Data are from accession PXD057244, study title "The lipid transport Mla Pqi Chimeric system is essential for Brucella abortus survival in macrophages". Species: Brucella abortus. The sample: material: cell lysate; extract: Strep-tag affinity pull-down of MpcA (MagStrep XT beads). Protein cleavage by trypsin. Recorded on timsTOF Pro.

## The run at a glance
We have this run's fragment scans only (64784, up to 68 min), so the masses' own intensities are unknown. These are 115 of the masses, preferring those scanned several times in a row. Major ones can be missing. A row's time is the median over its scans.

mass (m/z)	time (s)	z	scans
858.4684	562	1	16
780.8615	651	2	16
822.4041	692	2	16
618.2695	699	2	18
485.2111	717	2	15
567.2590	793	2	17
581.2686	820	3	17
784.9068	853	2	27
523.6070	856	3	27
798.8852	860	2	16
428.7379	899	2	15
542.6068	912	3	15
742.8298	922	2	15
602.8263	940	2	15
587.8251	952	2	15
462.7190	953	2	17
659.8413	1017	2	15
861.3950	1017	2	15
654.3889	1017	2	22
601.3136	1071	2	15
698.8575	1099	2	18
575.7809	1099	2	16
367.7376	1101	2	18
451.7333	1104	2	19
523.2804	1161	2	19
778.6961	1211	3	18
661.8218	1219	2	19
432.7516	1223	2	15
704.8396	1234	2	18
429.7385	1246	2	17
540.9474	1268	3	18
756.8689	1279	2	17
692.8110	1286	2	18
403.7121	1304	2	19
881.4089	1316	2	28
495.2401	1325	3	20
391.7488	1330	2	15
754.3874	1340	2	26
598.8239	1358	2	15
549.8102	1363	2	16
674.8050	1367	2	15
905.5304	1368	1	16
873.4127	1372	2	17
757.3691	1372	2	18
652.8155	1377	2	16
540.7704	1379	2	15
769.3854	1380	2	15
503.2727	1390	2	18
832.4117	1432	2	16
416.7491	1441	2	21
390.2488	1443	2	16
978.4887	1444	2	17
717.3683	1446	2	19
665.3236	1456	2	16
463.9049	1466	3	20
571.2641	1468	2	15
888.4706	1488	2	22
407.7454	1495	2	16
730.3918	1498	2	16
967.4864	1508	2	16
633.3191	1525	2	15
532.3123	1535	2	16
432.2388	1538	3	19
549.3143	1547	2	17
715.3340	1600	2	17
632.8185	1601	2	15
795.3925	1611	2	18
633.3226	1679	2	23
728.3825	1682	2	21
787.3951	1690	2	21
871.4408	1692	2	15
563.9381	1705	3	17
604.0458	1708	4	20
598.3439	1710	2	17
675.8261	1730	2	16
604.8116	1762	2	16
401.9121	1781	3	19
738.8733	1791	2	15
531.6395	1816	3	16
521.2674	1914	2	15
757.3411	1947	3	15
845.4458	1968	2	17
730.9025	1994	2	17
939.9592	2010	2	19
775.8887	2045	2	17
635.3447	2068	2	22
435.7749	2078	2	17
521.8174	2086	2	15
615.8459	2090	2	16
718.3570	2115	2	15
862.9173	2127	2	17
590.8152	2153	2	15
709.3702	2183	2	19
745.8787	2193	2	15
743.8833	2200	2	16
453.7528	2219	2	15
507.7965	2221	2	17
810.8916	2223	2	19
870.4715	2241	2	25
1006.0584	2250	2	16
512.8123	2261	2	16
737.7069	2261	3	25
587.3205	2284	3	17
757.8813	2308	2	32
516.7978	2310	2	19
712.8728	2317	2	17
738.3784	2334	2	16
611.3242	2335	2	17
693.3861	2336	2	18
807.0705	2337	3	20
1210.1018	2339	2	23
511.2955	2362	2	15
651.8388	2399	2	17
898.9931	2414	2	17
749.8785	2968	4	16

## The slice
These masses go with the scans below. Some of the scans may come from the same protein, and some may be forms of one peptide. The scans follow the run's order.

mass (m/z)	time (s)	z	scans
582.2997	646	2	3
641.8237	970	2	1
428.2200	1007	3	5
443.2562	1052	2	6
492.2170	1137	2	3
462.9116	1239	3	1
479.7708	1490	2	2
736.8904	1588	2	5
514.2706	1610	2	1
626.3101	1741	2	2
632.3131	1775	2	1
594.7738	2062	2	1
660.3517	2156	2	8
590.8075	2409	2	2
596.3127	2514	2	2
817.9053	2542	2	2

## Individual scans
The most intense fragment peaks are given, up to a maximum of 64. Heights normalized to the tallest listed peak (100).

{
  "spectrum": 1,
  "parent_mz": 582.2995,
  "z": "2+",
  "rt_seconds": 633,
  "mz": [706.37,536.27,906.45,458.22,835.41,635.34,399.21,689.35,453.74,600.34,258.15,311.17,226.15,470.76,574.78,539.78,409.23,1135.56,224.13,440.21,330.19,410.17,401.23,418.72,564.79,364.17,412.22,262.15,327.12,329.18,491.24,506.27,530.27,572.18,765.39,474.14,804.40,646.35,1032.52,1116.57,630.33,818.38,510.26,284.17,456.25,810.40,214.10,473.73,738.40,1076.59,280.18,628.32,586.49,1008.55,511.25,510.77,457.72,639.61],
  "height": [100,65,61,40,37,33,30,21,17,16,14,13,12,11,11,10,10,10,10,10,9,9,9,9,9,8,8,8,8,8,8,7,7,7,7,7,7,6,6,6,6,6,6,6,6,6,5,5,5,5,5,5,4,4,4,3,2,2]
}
Possible peptides:
- SGLAEAVHHSR (0.99)
Peaks accounted for: y6 706.37; y4 536.27; y8 906.45; b5 458.22; y7 835.41; y5 635.34; y3 399.21; y6-17 689.35; y8^2 453.74; a7 600.34; b3 258.15; b4-18 311.17; b5-18 440.21; y2 262.15; b4 329.18; y10-17^2 530.27; b8 765.39; y7-17 818.38; y9^2 510.26; b7 628.32; b6-18 511.25

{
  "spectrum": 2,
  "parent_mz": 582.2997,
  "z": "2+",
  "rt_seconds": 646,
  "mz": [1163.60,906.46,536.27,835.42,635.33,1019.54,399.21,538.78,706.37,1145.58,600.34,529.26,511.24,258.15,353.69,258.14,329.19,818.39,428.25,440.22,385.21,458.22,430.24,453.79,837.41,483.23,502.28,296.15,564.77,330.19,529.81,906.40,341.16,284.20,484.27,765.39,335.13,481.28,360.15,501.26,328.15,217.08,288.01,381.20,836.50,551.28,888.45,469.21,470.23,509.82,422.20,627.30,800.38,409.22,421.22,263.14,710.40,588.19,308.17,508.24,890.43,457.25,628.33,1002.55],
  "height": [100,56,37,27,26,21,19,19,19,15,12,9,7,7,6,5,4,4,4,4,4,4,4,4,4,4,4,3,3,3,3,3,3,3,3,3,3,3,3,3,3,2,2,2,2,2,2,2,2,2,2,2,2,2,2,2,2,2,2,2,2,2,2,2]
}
The same precursor as scan 1 and at about the same time. Recurring here: scan 1's b7, b8, y3, y4, y5, y6, y7 and y8.
Possible peptides:
- SGLAEAVHHSR (0.99)
Peaks accounted for: prec 1163.60; y8 906.46; y4 536.27; y7 835.42; y5 635.33; y9 1019.54; y3 399.21; y10^2 538.78; y6 706.37; a7 600.34; b6 529.26; b3 258.15; y6^2 353.69; b4 329.19; y7-17 818.39; b5-18 440.22; LAEA internal 385.21; b5 458.22; b8 765.39; y3-18 381.20; y8-18 888.45; AVH internal 308.17; b7 628.33

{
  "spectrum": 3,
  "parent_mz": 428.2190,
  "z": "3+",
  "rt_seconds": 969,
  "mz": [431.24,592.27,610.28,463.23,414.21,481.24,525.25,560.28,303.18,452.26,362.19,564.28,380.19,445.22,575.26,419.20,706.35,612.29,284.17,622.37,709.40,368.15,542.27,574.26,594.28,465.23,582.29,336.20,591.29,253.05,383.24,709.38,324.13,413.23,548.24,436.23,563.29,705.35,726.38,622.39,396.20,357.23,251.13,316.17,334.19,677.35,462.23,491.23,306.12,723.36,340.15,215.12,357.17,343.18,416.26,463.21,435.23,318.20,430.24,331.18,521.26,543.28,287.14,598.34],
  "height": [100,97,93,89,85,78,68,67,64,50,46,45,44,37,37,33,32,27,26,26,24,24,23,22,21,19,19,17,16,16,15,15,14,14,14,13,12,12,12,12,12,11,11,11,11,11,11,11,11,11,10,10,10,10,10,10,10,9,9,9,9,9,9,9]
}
Possible peptides:
- ELHTELEQAGR (0.99)
Peaks accounted for: y4 431.24; b5-18 592.27; b5 610.28; b4-18 463.23; y4-17 414.21; b4 481.24; y5 560.28; y3 303.18; b6^2 362.19; b3 380.19; y5-18 542.27; a5 582.29; y4-18 413.23; b6-18 705.35; b6 723.36

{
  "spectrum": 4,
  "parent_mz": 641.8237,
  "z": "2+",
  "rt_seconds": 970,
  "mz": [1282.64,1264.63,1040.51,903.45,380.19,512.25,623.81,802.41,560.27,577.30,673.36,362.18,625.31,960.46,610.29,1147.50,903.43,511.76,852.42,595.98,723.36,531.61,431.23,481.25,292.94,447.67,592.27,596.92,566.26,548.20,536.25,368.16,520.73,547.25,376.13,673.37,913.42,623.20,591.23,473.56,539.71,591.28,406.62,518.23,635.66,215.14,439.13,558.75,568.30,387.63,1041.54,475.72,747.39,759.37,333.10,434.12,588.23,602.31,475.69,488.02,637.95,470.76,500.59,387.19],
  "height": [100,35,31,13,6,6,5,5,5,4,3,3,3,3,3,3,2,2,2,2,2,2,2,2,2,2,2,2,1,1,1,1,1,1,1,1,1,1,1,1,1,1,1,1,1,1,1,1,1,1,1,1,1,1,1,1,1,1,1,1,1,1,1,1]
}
The same neutral mass as scan 3, at another charge and at about the same time. Recurring here: scan 3's b3, b4, b5, b6, b6^2, y4 and y5.
Possible peptides:
- ELHTELEQAGR (0.99)
Peaks accounted for: prec 1282.64; y9 1040.51; y8 903.45; b3 380.19; y9-17^2 512.25; y7 802.41; y5 560.27; y10^2 577.30; b6^2 362.18; b5 610.29; y9-18^2 511.76; b7 852.42; b6 723.36; y4 431.23; b4 481.25; b5-18 592.27; y6 673.37; a2 215.14; y10-18^2 568.30

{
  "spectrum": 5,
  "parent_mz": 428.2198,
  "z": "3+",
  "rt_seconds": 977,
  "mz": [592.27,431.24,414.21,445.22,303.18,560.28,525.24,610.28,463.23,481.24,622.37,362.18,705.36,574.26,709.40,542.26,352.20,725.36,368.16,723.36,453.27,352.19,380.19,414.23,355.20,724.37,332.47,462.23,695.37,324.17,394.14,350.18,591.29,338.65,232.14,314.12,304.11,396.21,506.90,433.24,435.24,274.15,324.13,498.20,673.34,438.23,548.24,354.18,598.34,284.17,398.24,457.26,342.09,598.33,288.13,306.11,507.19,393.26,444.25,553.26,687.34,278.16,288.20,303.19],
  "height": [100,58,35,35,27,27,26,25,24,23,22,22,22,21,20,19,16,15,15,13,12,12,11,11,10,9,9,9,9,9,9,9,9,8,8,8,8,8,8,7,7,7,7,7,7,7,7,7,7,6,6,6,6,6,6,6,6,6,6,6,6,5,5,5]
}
The same precursor as scan 3 and at about the same time. Shared peaks include scan 3's b3, b4, b5, b6, b6^2, y3, y4 and y5.
Possible peptides:
- ELHTELEQAGR (0.99)
Peaks accounted for: b5-18 592.27; y4 431.24; y4-17 414.21; y3 303.18; y5 560.28; b5 610.28; b4-18 463.23; b4 481.24; b6^2 362.18; b6-18 705.36; y5-18 542.26; a3 352.20; HTE internal 368.16; b6 723.36; b3 380.19; a6 695.37; y2 232.14

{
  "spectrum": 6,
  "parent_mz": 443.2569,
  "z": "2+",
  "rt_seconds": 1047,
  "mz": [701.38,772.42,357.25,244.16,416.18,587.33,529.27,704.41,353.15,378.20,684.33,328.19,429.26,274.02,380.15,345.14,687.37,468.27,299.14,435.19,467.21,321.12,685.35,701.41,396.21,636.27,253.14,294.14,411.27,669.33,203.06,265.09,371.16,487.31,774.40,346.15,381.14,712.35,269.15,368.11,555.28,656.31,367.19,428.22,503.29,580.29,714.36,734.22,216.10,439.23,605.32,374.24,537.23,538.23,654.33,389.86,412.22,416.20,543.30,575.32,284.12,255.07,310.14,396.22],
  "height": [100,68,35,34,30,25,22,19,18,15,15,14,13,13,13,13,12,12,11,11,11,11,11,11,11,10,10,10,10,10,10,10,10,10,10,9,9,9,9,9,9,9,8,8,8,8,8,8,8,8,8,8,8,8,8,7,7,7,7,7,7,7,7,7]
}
Possible peptides:
- LANTELPK (0.99)
Peaks accounted for: y6 701.38; y7 772.42; y3 357.25; y2 244.16; ANTE internal 416.18; y5 587.33; b5 529.27; y7-17^2 378.20; NTE internal 345.14

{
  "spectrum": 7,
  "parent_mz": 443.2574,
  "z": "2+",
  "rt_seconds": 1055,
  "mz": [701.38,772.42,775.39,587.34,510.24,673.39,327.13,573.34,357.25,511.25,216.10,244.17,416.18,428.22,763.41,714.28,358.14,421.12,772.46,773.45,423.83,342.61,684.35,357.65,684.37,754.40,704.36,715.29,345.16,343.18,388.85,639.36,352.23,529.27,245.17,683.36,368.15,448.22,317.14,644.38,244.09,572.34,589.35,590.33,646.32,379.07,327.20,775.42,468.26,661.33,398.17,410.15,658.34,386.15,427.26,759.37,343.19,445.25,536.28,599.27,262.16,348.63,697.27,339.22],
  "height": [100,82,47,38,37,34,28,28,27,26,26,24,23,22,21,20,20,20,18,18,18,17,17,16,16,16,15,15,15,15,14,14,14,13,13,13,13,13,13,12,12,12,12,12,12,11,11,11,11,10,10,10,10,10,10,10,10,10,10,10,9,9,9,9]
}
The same precursor as scan 6 and at about the same time. The peaks in common include that scan's b5, y2, y3, y5, y6 and y7.
Possible peptides:
- LANTELPK (0.99)
Peaks accounted for: y6 701.38; y7 772.42; y5 587.34; y3 357.25; b5-18 511.25; y2 244.17; ANTE internal 416.18; y6-17 684.35; y7-18 754.40; b5 529.27; y6-18 683.36

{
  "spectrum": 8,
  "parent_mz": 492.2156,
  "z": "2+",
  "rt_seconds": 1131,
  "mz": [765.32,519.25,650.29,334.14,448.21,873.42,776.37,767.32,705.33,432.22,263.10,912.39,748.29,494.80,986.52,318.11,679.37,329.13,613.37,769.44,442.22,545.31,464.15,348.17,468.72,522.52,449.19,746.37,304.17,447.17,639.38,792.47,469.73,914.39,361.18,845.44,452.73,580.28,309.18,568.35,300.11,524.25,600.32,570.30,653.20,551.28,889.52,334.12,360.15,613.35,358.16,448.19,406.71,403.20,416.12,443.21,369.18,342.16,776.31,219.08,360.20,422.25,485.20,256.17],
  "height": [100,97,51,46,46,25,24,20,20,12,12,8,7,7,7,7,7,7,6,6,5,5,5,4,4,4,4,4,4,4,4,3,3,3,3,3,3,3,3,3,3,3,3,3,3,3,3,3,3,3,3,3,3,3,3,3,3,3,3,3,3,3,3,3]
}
Possible peptides:
- AFDMAASDR (0.99)
Peaks accounted for: y7 765.32; y5 519.25; y6 650.29; b3 334.14; y4 448.21; FD internal 263.10; y8 912.39; y7-17 748.29; DMA internal 318.11; b4-18 447.17; y3-17 360.15

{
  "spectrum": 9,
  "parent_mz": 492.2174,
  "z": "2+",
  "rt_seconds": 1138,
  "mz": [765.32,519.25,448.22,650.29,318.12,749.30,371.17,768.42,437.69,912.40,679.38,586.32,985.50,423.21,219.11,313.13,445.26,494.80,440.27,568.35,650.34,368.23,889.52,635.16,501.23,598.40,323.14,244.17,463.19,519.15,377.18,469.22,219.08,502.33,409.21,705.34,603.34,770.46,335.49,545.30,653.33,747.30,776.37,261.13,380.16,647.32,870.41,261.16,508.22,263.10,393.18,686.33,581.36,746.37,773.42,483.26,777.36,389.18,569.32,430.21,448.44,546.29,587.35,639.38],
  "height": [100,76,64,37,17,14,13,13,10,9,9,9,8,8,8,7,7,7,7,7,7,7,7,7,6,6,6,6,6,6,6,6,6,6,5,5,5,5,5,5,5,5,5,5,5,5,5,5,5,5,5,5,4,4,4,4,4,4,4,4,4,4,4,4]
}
Same precursor as scan 8 and at about the same time. The peaks in common include scan 8's y4, y5, y6, y7 and y8.
Possible peptides:
- AFDMAASDR (0.99)
Peaks accounted for: y7 765.32; y5 519.25; y4 448.22; y6 650.29; y8 912.40; b2 219.11; y5-18 501.23; y3 377.18; y7-18 747.30; FD internal 263.10; y4-18 430.21

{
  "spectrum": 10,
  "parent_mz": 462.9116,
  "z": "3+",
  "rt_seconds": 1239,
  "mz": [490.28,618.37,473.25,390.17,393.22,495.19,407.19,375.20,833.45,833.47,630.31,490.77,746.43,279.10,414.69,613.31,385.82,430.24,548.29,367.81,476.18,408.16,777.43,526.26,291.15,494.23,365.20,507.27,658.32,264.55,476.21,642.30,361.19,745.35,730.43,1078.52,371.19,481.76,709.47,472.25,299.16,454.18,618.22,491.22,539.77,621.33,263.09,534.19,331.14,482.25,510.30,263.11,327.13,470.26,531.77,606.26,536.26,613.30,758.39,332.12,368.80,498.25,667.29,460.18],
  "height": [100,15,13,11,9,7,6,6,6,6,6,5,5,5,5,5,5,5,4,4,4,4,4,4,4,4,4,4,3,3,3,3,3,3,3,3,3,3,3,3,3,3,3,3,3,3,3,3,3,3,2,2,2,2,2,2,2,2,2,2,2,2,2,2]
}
Possible peptides:
- KYDFSQKPAFR (0.99)
Peaks accounted for: y4 490.28; y5 618.37; y4-17 473.25; b3-17 390.17; y3 393.22; b3 407.19; y7 833.47; y8^2 490.77; y6 746.43; YD internal 279.10; y9^2 548.29; y6-17^2 365.20; y9-17 1078.52; y8-18^2 481.76; y9-17^2 539.77; y8-17^2 482.25; b4-18 536.26

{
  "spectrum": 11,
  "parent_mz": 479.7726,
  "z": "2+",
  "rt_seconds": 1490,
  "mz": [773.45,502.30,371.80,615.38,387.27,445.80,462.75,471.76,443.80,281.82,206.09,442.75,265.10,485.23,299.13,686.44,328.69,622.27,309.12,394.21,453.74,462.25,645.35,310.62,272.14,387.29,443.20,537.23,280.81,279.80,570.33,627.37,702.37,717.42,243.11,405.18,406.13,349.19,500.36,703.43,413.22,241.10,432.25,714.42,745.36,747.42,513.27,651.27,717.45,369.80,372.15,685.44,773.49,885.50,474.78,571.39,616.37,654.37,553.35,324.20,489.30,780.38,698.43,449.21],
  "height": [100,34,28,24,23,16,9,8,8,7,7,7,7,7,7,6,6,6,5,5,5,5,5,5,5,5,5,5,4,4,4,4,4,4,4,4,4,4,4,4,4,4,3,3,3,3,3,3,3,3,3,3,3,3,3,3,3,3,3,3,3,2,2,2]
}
Possible peptides:
- GQGTIDVLR (0.99)
Peaks accounted for: y7 773.45; y4 502.30; y5 615.38; y3 387.27; b3 243.11

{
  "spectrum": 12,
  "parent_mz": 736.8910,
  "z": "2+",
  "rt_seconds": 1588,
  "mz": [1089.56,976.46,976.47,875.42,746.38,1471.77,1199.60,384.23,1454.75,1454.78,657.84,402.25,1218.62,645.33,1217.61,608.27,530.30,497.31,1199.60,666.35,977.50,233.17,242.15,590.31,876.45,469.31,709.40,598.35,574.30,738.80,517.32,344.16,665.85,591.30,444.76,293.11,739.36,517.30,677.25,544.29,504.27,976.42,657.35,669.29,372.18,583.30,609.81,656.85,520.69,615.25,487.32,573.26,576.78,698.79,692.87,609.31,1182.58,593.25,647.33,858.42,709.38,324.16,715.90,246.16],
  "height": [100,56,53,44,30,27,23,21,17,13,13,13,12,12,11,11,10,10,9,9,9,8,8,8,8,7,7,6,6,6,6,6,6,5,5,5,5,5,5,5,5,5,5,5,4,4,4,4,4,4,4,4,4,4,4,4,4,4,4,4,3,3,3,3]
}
Possible peptides:
- AALQLTETDQGVAR (0.99)
Peaks accounted for: y10 1089.56; y9 976.47; y8 875.42; y7 746.38; y11-18 1199.60; b4 384.23; y4 402.25; y11 isotope 1218.62; y6 645.33; y11 1217.61; y5 530.30; b5 497.31; y12^2 isotope 666.35; LQ internal 242.15; a5 469.31; b7-18 709.40; b6 598.35; y12^2 665.85; y12-18^2 isotope 657.35; y11^2 isotope 609.81; y12-18^2 656.85; y11^2 609.31; y2 246.16

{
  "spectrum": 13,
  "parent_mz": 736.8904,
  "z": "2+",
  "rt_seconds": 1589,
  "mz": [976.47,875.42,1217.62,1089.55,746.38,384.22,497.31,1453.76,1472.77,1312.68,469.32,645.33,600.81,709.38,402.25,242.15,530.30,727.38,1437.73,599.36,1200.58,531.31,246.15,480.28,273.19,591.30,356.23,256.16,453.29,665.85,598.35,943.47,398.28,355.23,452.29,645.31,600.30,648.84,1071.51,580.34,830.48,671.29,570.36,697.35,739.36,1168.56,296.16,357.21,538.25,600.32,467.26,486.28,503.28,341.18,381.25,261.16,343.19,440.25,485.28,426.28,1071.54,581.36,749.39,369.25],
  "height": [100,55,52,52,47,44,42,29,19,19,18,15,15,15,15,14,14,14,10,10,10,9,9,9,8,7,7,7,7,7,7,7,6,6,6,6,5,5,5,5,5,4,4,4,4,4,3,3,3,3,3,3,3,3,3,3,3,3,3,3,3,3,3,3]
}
The same precursor as scan 12 and at about the same time. Recurring here: that scan's y5, y6, y7, y8, y9, y10, y11 and y12^2.
Possible peptides:
- AALQLTETDQGVAR (0.99)
Peaks accounted for: y9 976.47; y8 875.42; y11 1217.62; y10 1089.55; y7 746.38; b4 384.22; b5 497.31; prec 1472.77; y12-18 1312.68; y6 645.33; b7-18 709.38; y4 402.25; LQ internal 242.15; y5 530.30; y11-17 1200.58; y2 246.15; b5-17 480.28; a4 356.23; b3 256.16; y12^2 665.85; b6 598.35; b9 943.47; LQL internal 355.23; y11-18^2 600.30; b6-18 580.34; a6 570.36; b10 1071.54

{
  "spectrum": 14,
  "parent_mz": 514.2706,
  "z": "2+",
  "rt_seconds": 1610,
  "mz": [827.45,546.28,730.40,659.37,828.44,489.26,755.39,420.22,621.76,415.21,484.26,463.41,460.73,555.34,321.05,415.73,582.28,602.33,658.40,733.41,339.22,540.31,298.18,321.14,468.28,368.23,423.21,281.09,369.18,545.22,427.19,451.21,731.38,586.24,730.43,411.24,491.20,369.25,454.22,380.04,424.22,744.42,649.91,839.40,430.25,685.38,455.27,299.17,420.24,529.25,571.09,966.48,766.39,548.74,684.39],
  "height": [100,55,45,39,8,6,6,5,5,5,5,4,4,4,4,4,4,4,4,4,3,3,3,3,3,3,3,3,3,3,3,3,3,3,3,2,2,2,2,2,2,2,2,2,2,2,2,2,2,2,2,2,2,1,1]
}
Possible peptides:
- AEPAIGGAWR (0.99)
Peaks accounted for: y8 827.45; y5 546.28; y7 730.40; y6 659.37; y4 489.26; y3-17 415.21; b4 369.18; y5-17 529.25

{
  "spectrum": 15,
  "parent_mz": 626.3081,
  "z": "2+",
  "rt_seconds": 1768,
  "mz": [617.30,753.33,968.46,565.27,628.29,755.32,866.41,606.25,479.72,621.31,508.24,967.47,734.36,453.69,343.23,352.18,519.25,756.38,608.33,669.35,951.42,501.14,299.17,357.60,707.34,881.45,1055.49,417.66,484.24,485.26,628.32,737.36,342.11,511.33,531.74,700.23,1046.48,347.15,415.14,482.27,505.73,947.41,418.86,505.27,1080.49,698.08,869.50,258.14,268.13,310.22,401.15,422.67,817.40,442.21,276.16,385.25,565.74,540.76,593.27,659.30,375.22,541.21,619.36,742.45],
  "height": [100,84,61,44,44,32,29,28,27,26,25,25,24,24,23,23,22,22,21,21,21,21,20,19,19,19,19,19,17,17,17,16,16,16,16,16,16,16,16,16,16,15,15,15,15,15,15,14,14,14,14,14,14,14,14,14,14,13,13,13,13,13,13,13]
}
Possible peptides:
- QGVTLGMGMTEK (0.99)
Peaks accounted for: prec-18^2 617.30; y7 753.33; y5 565.27; y8 866.41; y4 508.24; y9 967.47; b7-18 669.35; y9^2 484.24; b5-17 482.27; y2-18 258.14; b3-17 268.13; y2 276.16

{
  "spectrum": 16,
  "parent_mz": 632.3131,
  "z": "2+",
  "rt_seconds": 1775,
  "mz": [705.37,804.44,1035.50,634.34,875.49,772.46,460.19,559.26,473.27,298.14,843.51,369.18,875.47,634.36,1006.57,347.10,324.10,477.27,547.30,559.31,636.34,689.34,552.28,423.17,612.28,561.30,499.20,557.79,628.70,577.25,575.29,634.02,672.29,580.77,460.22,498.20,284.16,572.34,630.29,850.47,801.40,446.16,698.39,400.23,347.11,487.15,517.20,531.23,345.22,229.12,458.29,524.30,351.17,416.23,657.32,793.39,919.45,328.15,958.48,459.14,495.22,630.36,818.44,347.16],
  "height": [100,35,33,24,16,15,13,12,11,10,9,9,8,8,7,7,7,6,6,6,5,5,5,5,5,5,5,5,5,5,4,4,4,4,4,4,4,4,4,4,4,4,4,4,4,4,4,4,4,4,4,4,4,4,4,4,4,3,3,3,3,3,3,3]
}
Possible peptides:
- LDC[Carbamidomethyl]AVASAGLMR (0.99)
Peaks accounted for: y7 705.37; y8 804.44; y10 1035.50; y6 634.34; b4 460.19; b5 559.26; y9 875.47; y5 547.30; b6-18 612.28; b6 630.29; DC[Carbamidomethyl]A internal 347.11; b2 229.12; b10 958.48

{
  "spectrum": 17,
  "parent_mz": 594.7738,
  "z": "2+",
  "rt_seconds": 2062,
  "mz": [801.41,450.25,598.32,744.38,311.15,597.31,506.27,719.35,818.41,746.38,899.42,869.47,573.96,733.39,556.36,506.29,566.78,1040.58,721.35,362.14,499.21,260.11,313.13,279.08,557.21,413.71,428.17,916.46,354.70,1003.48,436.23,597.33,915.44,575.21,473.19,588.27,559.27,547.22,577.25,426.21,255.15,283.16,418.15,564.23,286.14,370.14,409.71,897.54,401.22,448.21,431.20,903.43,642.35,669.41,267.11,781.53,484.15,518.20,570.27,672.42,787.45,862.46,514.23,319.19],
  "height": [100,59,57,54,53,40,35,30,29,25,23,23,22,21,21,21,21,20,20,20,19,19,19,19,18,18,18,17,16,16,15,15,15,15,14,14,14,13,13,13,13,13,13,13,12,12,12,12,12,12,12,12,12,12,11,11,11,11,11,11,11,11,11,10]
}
Possible peptides:
- GESNGFFFQR (0.99)
Peaks accounted for: y6 801.41; y3 450.25; y5 744.38; y4 597.31; y7 915.44; b6-17 575.21; b4-18 370.14; FFFQ internal 570.27

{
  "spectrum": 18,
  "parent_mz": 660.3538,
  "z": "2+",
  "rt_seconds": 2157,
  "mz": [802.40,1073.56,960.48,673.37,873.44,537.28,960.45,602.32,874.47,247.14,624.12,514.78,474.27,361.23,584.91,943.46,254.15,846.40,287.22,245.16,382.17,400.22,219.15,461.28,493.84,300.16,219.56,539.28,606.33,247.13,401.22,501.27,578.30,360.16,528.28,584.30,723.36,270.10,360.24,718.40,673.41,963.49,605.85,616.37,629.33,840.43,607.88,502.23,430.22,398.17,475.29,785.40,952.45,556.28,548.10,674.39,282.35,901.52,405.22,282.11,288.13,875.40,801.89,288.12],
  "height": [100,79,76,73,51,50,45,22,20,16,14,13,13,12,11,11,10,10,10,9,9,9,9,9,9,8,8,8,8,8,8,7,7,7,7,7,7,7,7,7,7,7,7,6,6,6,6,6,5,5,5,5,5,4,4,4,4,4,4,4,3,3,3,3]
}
Possible peptides:
- FVLSAEAQDLAR (0.99)
Peaks accounted for: y7 802.40; y10 1073.56; y9 960.48; y6 673.37; y8 873.44; y10^2 537.28; y5 602.32; b2 247.14; y4 474.27; b9-18 943.46; a2 219.15; y11-17^2 578.30; y10-18^2 528.28; b6-18 629.33; SAE internal 288.12

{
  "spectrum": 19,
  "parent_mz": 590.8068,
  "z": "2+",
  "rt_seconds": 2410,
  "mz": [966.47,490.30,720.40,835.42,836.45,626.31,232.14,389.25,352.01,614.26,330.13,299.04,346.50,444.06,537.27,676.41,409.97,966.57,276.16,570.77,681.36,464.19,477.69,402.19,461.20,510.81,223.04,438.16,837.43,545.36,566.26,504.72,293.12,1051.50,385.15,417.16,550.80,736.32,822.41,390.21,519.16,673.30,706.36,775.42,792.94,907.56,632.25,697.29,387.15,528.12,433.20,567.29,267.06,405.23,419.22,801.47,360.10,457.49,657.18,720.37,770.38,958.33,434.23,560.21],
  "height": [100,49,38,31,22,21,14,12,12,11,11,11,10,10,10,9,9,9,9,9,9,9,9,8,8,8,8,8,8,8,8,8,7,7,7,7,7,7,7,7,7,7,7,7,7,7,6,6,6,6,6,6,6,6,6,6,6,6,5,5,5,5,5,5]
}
Possible peptides:
- TIMDMVTLTR (0.99)
Peaks accounted for: y8 966.47; y4 490.30; y6 720.40; y7 835.42; y3 389.25; y2 276.16; b4 461.20; b6-18 673.30

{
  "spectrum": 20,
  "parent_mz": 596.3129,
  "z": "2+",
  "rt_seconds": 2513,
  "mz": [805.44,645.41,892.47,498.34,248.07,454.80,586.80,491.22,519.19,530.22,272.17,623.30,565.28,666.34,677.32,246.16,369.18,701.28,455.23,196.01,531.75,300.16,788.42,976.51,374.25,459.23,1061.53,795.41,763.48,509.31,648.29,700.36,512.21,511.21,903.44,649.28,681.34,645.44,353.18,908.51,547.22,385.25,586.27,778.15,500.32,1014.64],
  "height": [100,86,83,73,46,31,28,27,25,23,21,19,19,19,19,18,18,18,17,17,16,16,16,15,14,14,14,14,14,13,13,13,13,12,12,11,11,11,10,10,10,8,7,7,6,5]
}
Possible peptides:
- EGLSC[Carbamidomethyl]FLLPR (0.99)
Peaks accounted for: y6 805.44; y5 645.41; y7 892.47; y4 498.34; SC[Carbamidomethyl] internal 248.07; y2 272.17; b4-18 369.18; b3 300.16; y6-17 788.42; FLL internal 374.25; b5 547.22; y3 385.25

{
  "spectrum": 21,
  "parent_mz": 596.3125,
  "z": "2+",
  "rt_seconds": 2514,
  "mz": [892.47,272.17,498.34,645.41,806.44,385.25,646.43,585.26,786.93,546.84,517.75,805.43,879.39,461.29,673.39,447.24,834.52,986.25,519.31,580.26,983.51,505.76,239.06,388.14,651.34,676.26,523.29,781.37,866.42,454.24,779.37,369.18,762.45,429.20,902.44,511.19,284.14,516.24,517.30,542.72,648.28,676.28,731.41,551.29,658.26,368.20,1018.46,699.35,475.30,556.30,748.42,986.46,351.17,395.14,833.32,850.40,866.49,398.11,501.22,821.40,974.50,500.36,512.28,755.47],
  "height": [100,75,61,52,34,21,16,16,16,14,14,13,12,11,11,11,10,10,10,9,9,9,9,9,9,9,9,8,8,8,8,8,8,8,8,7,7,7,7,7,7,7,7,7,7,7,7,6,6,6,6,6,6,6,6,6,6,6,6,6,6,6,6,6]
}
Same precursor as scan 20 and at about the same time. Recurring here: that scan's y2, y3, y4, y5, y6 and y7.
Possible peptides:
- EGLSC[Carbamidomethyl]FLLPR (0.99)
Peaks accounted for: y7 892.47; y2 272.17; y4 498.34; y5 645.41; y3 385.25; y6 805.43; y9-17^2 523.29; b4-18 369.18; b8-18 902.44; b6-18 676.28; SC[Carbamidomethyl]F internal 395.14

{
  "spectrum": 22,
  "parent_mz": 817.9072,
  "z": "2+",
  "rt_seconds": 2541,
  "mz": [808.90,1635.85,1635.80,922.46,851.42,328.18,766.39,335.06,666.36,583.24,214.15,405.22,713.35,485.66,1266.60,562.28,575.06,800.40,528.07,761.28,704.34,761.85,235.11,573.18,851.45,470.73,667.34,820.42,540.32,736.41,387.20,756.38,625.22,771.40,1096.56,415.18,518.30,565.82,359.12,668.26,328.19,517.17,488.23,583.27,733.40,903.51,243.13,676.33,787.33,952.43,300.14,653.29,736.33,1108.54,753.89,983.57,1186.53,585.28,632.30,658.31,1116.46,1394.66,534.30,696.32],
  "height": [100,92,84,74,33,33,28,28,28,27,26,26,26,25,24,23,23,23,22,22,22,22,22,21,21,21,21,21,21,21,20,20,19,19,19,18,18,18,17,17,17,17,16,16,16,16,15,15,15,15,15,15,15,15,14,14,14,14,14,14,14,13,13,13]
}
Possible peptides:
- QLGADDIADAFIETR (0.90)
Peaks accounted for: prec-18^2 808.90; y8 922.46; y7 851.42; b6-17 583.24; a2 214.15; b7 713.35; y6 736.41; y3-18 387.20; ADDI internal 415.18; y4 518.30; b10-18 952.43; y14^2 753.89; b7-17 696.32

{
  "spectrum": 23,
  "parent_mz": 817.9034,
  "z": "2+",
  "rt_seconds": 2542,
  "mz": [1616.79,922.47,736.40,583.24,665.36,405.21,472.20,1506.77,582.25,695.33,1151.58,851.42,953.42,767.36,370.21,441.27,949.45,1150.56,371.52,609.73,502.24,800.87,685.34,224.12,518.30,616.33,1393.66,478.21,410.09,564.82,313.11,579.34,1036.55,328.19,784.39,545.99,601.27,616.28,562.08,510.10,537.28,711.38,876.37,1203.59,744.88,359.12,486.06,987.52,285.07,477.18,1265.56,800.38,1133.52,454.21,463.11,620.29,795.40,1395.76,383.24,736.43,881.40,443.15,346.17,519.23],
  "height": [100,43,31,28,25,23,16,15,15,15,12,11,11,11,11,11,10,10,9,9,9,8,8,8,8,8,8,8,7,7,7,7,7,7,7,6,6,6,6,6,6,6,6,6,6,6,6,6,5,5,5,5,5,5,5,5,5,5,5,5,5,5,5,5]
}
The same precursor as scan 22 and at about the same time. Recurring here: scan 22's y4, y6, y7 and y8.
Possible peptides:
- QLGADDIADAFIETR (0.99)
Peaks accounted for: y8 922.47; y6 736.40; b6-17 583.24; y5 665.36; y3 405.21; b6-18 582.25; b7-18 695.33; y10 isotope 1151.58; y7 851.42; b10-17 953.42; b8-17 767.36; b4 370.21; y10 1150.56; y4 518.30; y13 1393.66; b8 784.39; y14-18^2 744.88; b9-18 881.40

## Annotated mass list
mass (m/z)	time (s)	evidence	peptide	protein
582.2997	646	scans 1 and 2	SGLAEAVHHSR	Acyl-CoA dehydrogenase family protein (Q577Z7)
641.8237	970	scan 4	ELHTELEQAGR	Acyl-CoA dehydrogenase family protein (Q577Z7)
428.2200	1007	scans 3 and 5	ELHTELEQAGR	Acyl-CoA dehydrogenase family protein (Q577Z7)
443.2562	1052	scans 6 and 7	LANTELPK	Acyl-CoA dehydrogenase family protein (Q577Z7)
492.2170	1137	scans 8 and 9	AFDMAASDR	Acyl-CoA dehydrogenase family protein (Q577Z7)
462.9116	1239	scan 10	KYDFSQKPAFR	Acyl-CoA dehydrogenase family protein (Q577Z7)
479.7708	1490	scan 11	GQGTIDVLR	Acyl-CoA dehydrogenase family protein (Q577Z7)
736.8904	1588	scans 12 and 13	AALQLTETDQGVAR	Acyl-CoA dehydrogenase family protein (Q577Z7)
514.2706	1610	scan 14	AEPAIGGAWR	Acyl-CoA dehydrogenase family protein (Q577Z7)
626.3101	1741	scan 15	QGVTLGMGMTEK	Acyl-CoA dehydrogenase family protein (Q577Z7)
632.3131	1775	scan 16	LDC[Carbamidomethyl]AVASAGLMR	Acyl-CoA dehydrogenase family protein (Q577Z7)
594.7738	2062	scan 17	GESNGFFFQR	Acyl-CoA dehydrogenase family protein (Q577Z7)
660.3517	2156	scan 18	FVLSAEAQDLAR	Acyl-CoA dehydrogenase family protein (Q577Z7)
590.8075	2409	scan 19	TIMDMVTLTR	Acyl-CoA dehydrogenase family protein (Q577Z7)
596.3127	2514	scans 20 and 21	EGLSC[Carbamidomethyl]FLLPR	Acyl-CoA dehydrogenase family protein (Q577Z7)
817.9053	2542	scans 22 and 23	QLGADDIADAFIETR	Acyl-CoA dehydrogenase family protein (Q577Z7)

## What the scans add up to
- Scans 1, 2, 3, 4, 5, 6, 7, 8, 9, 10, 11, 12, 13, 14, 15, 16, 17, 18, 19, 20, 21, 22 and 23: 15 peptides of Acyl-CoA dehydrogenase family protein (BruAb2_0626, Q577Z7). These scans cover residues 44-74, 171-181, 183-194, 207-216, 240-249, 254-263, 297-329, 368-376, 469-491 and 508-522 of its 551 residues.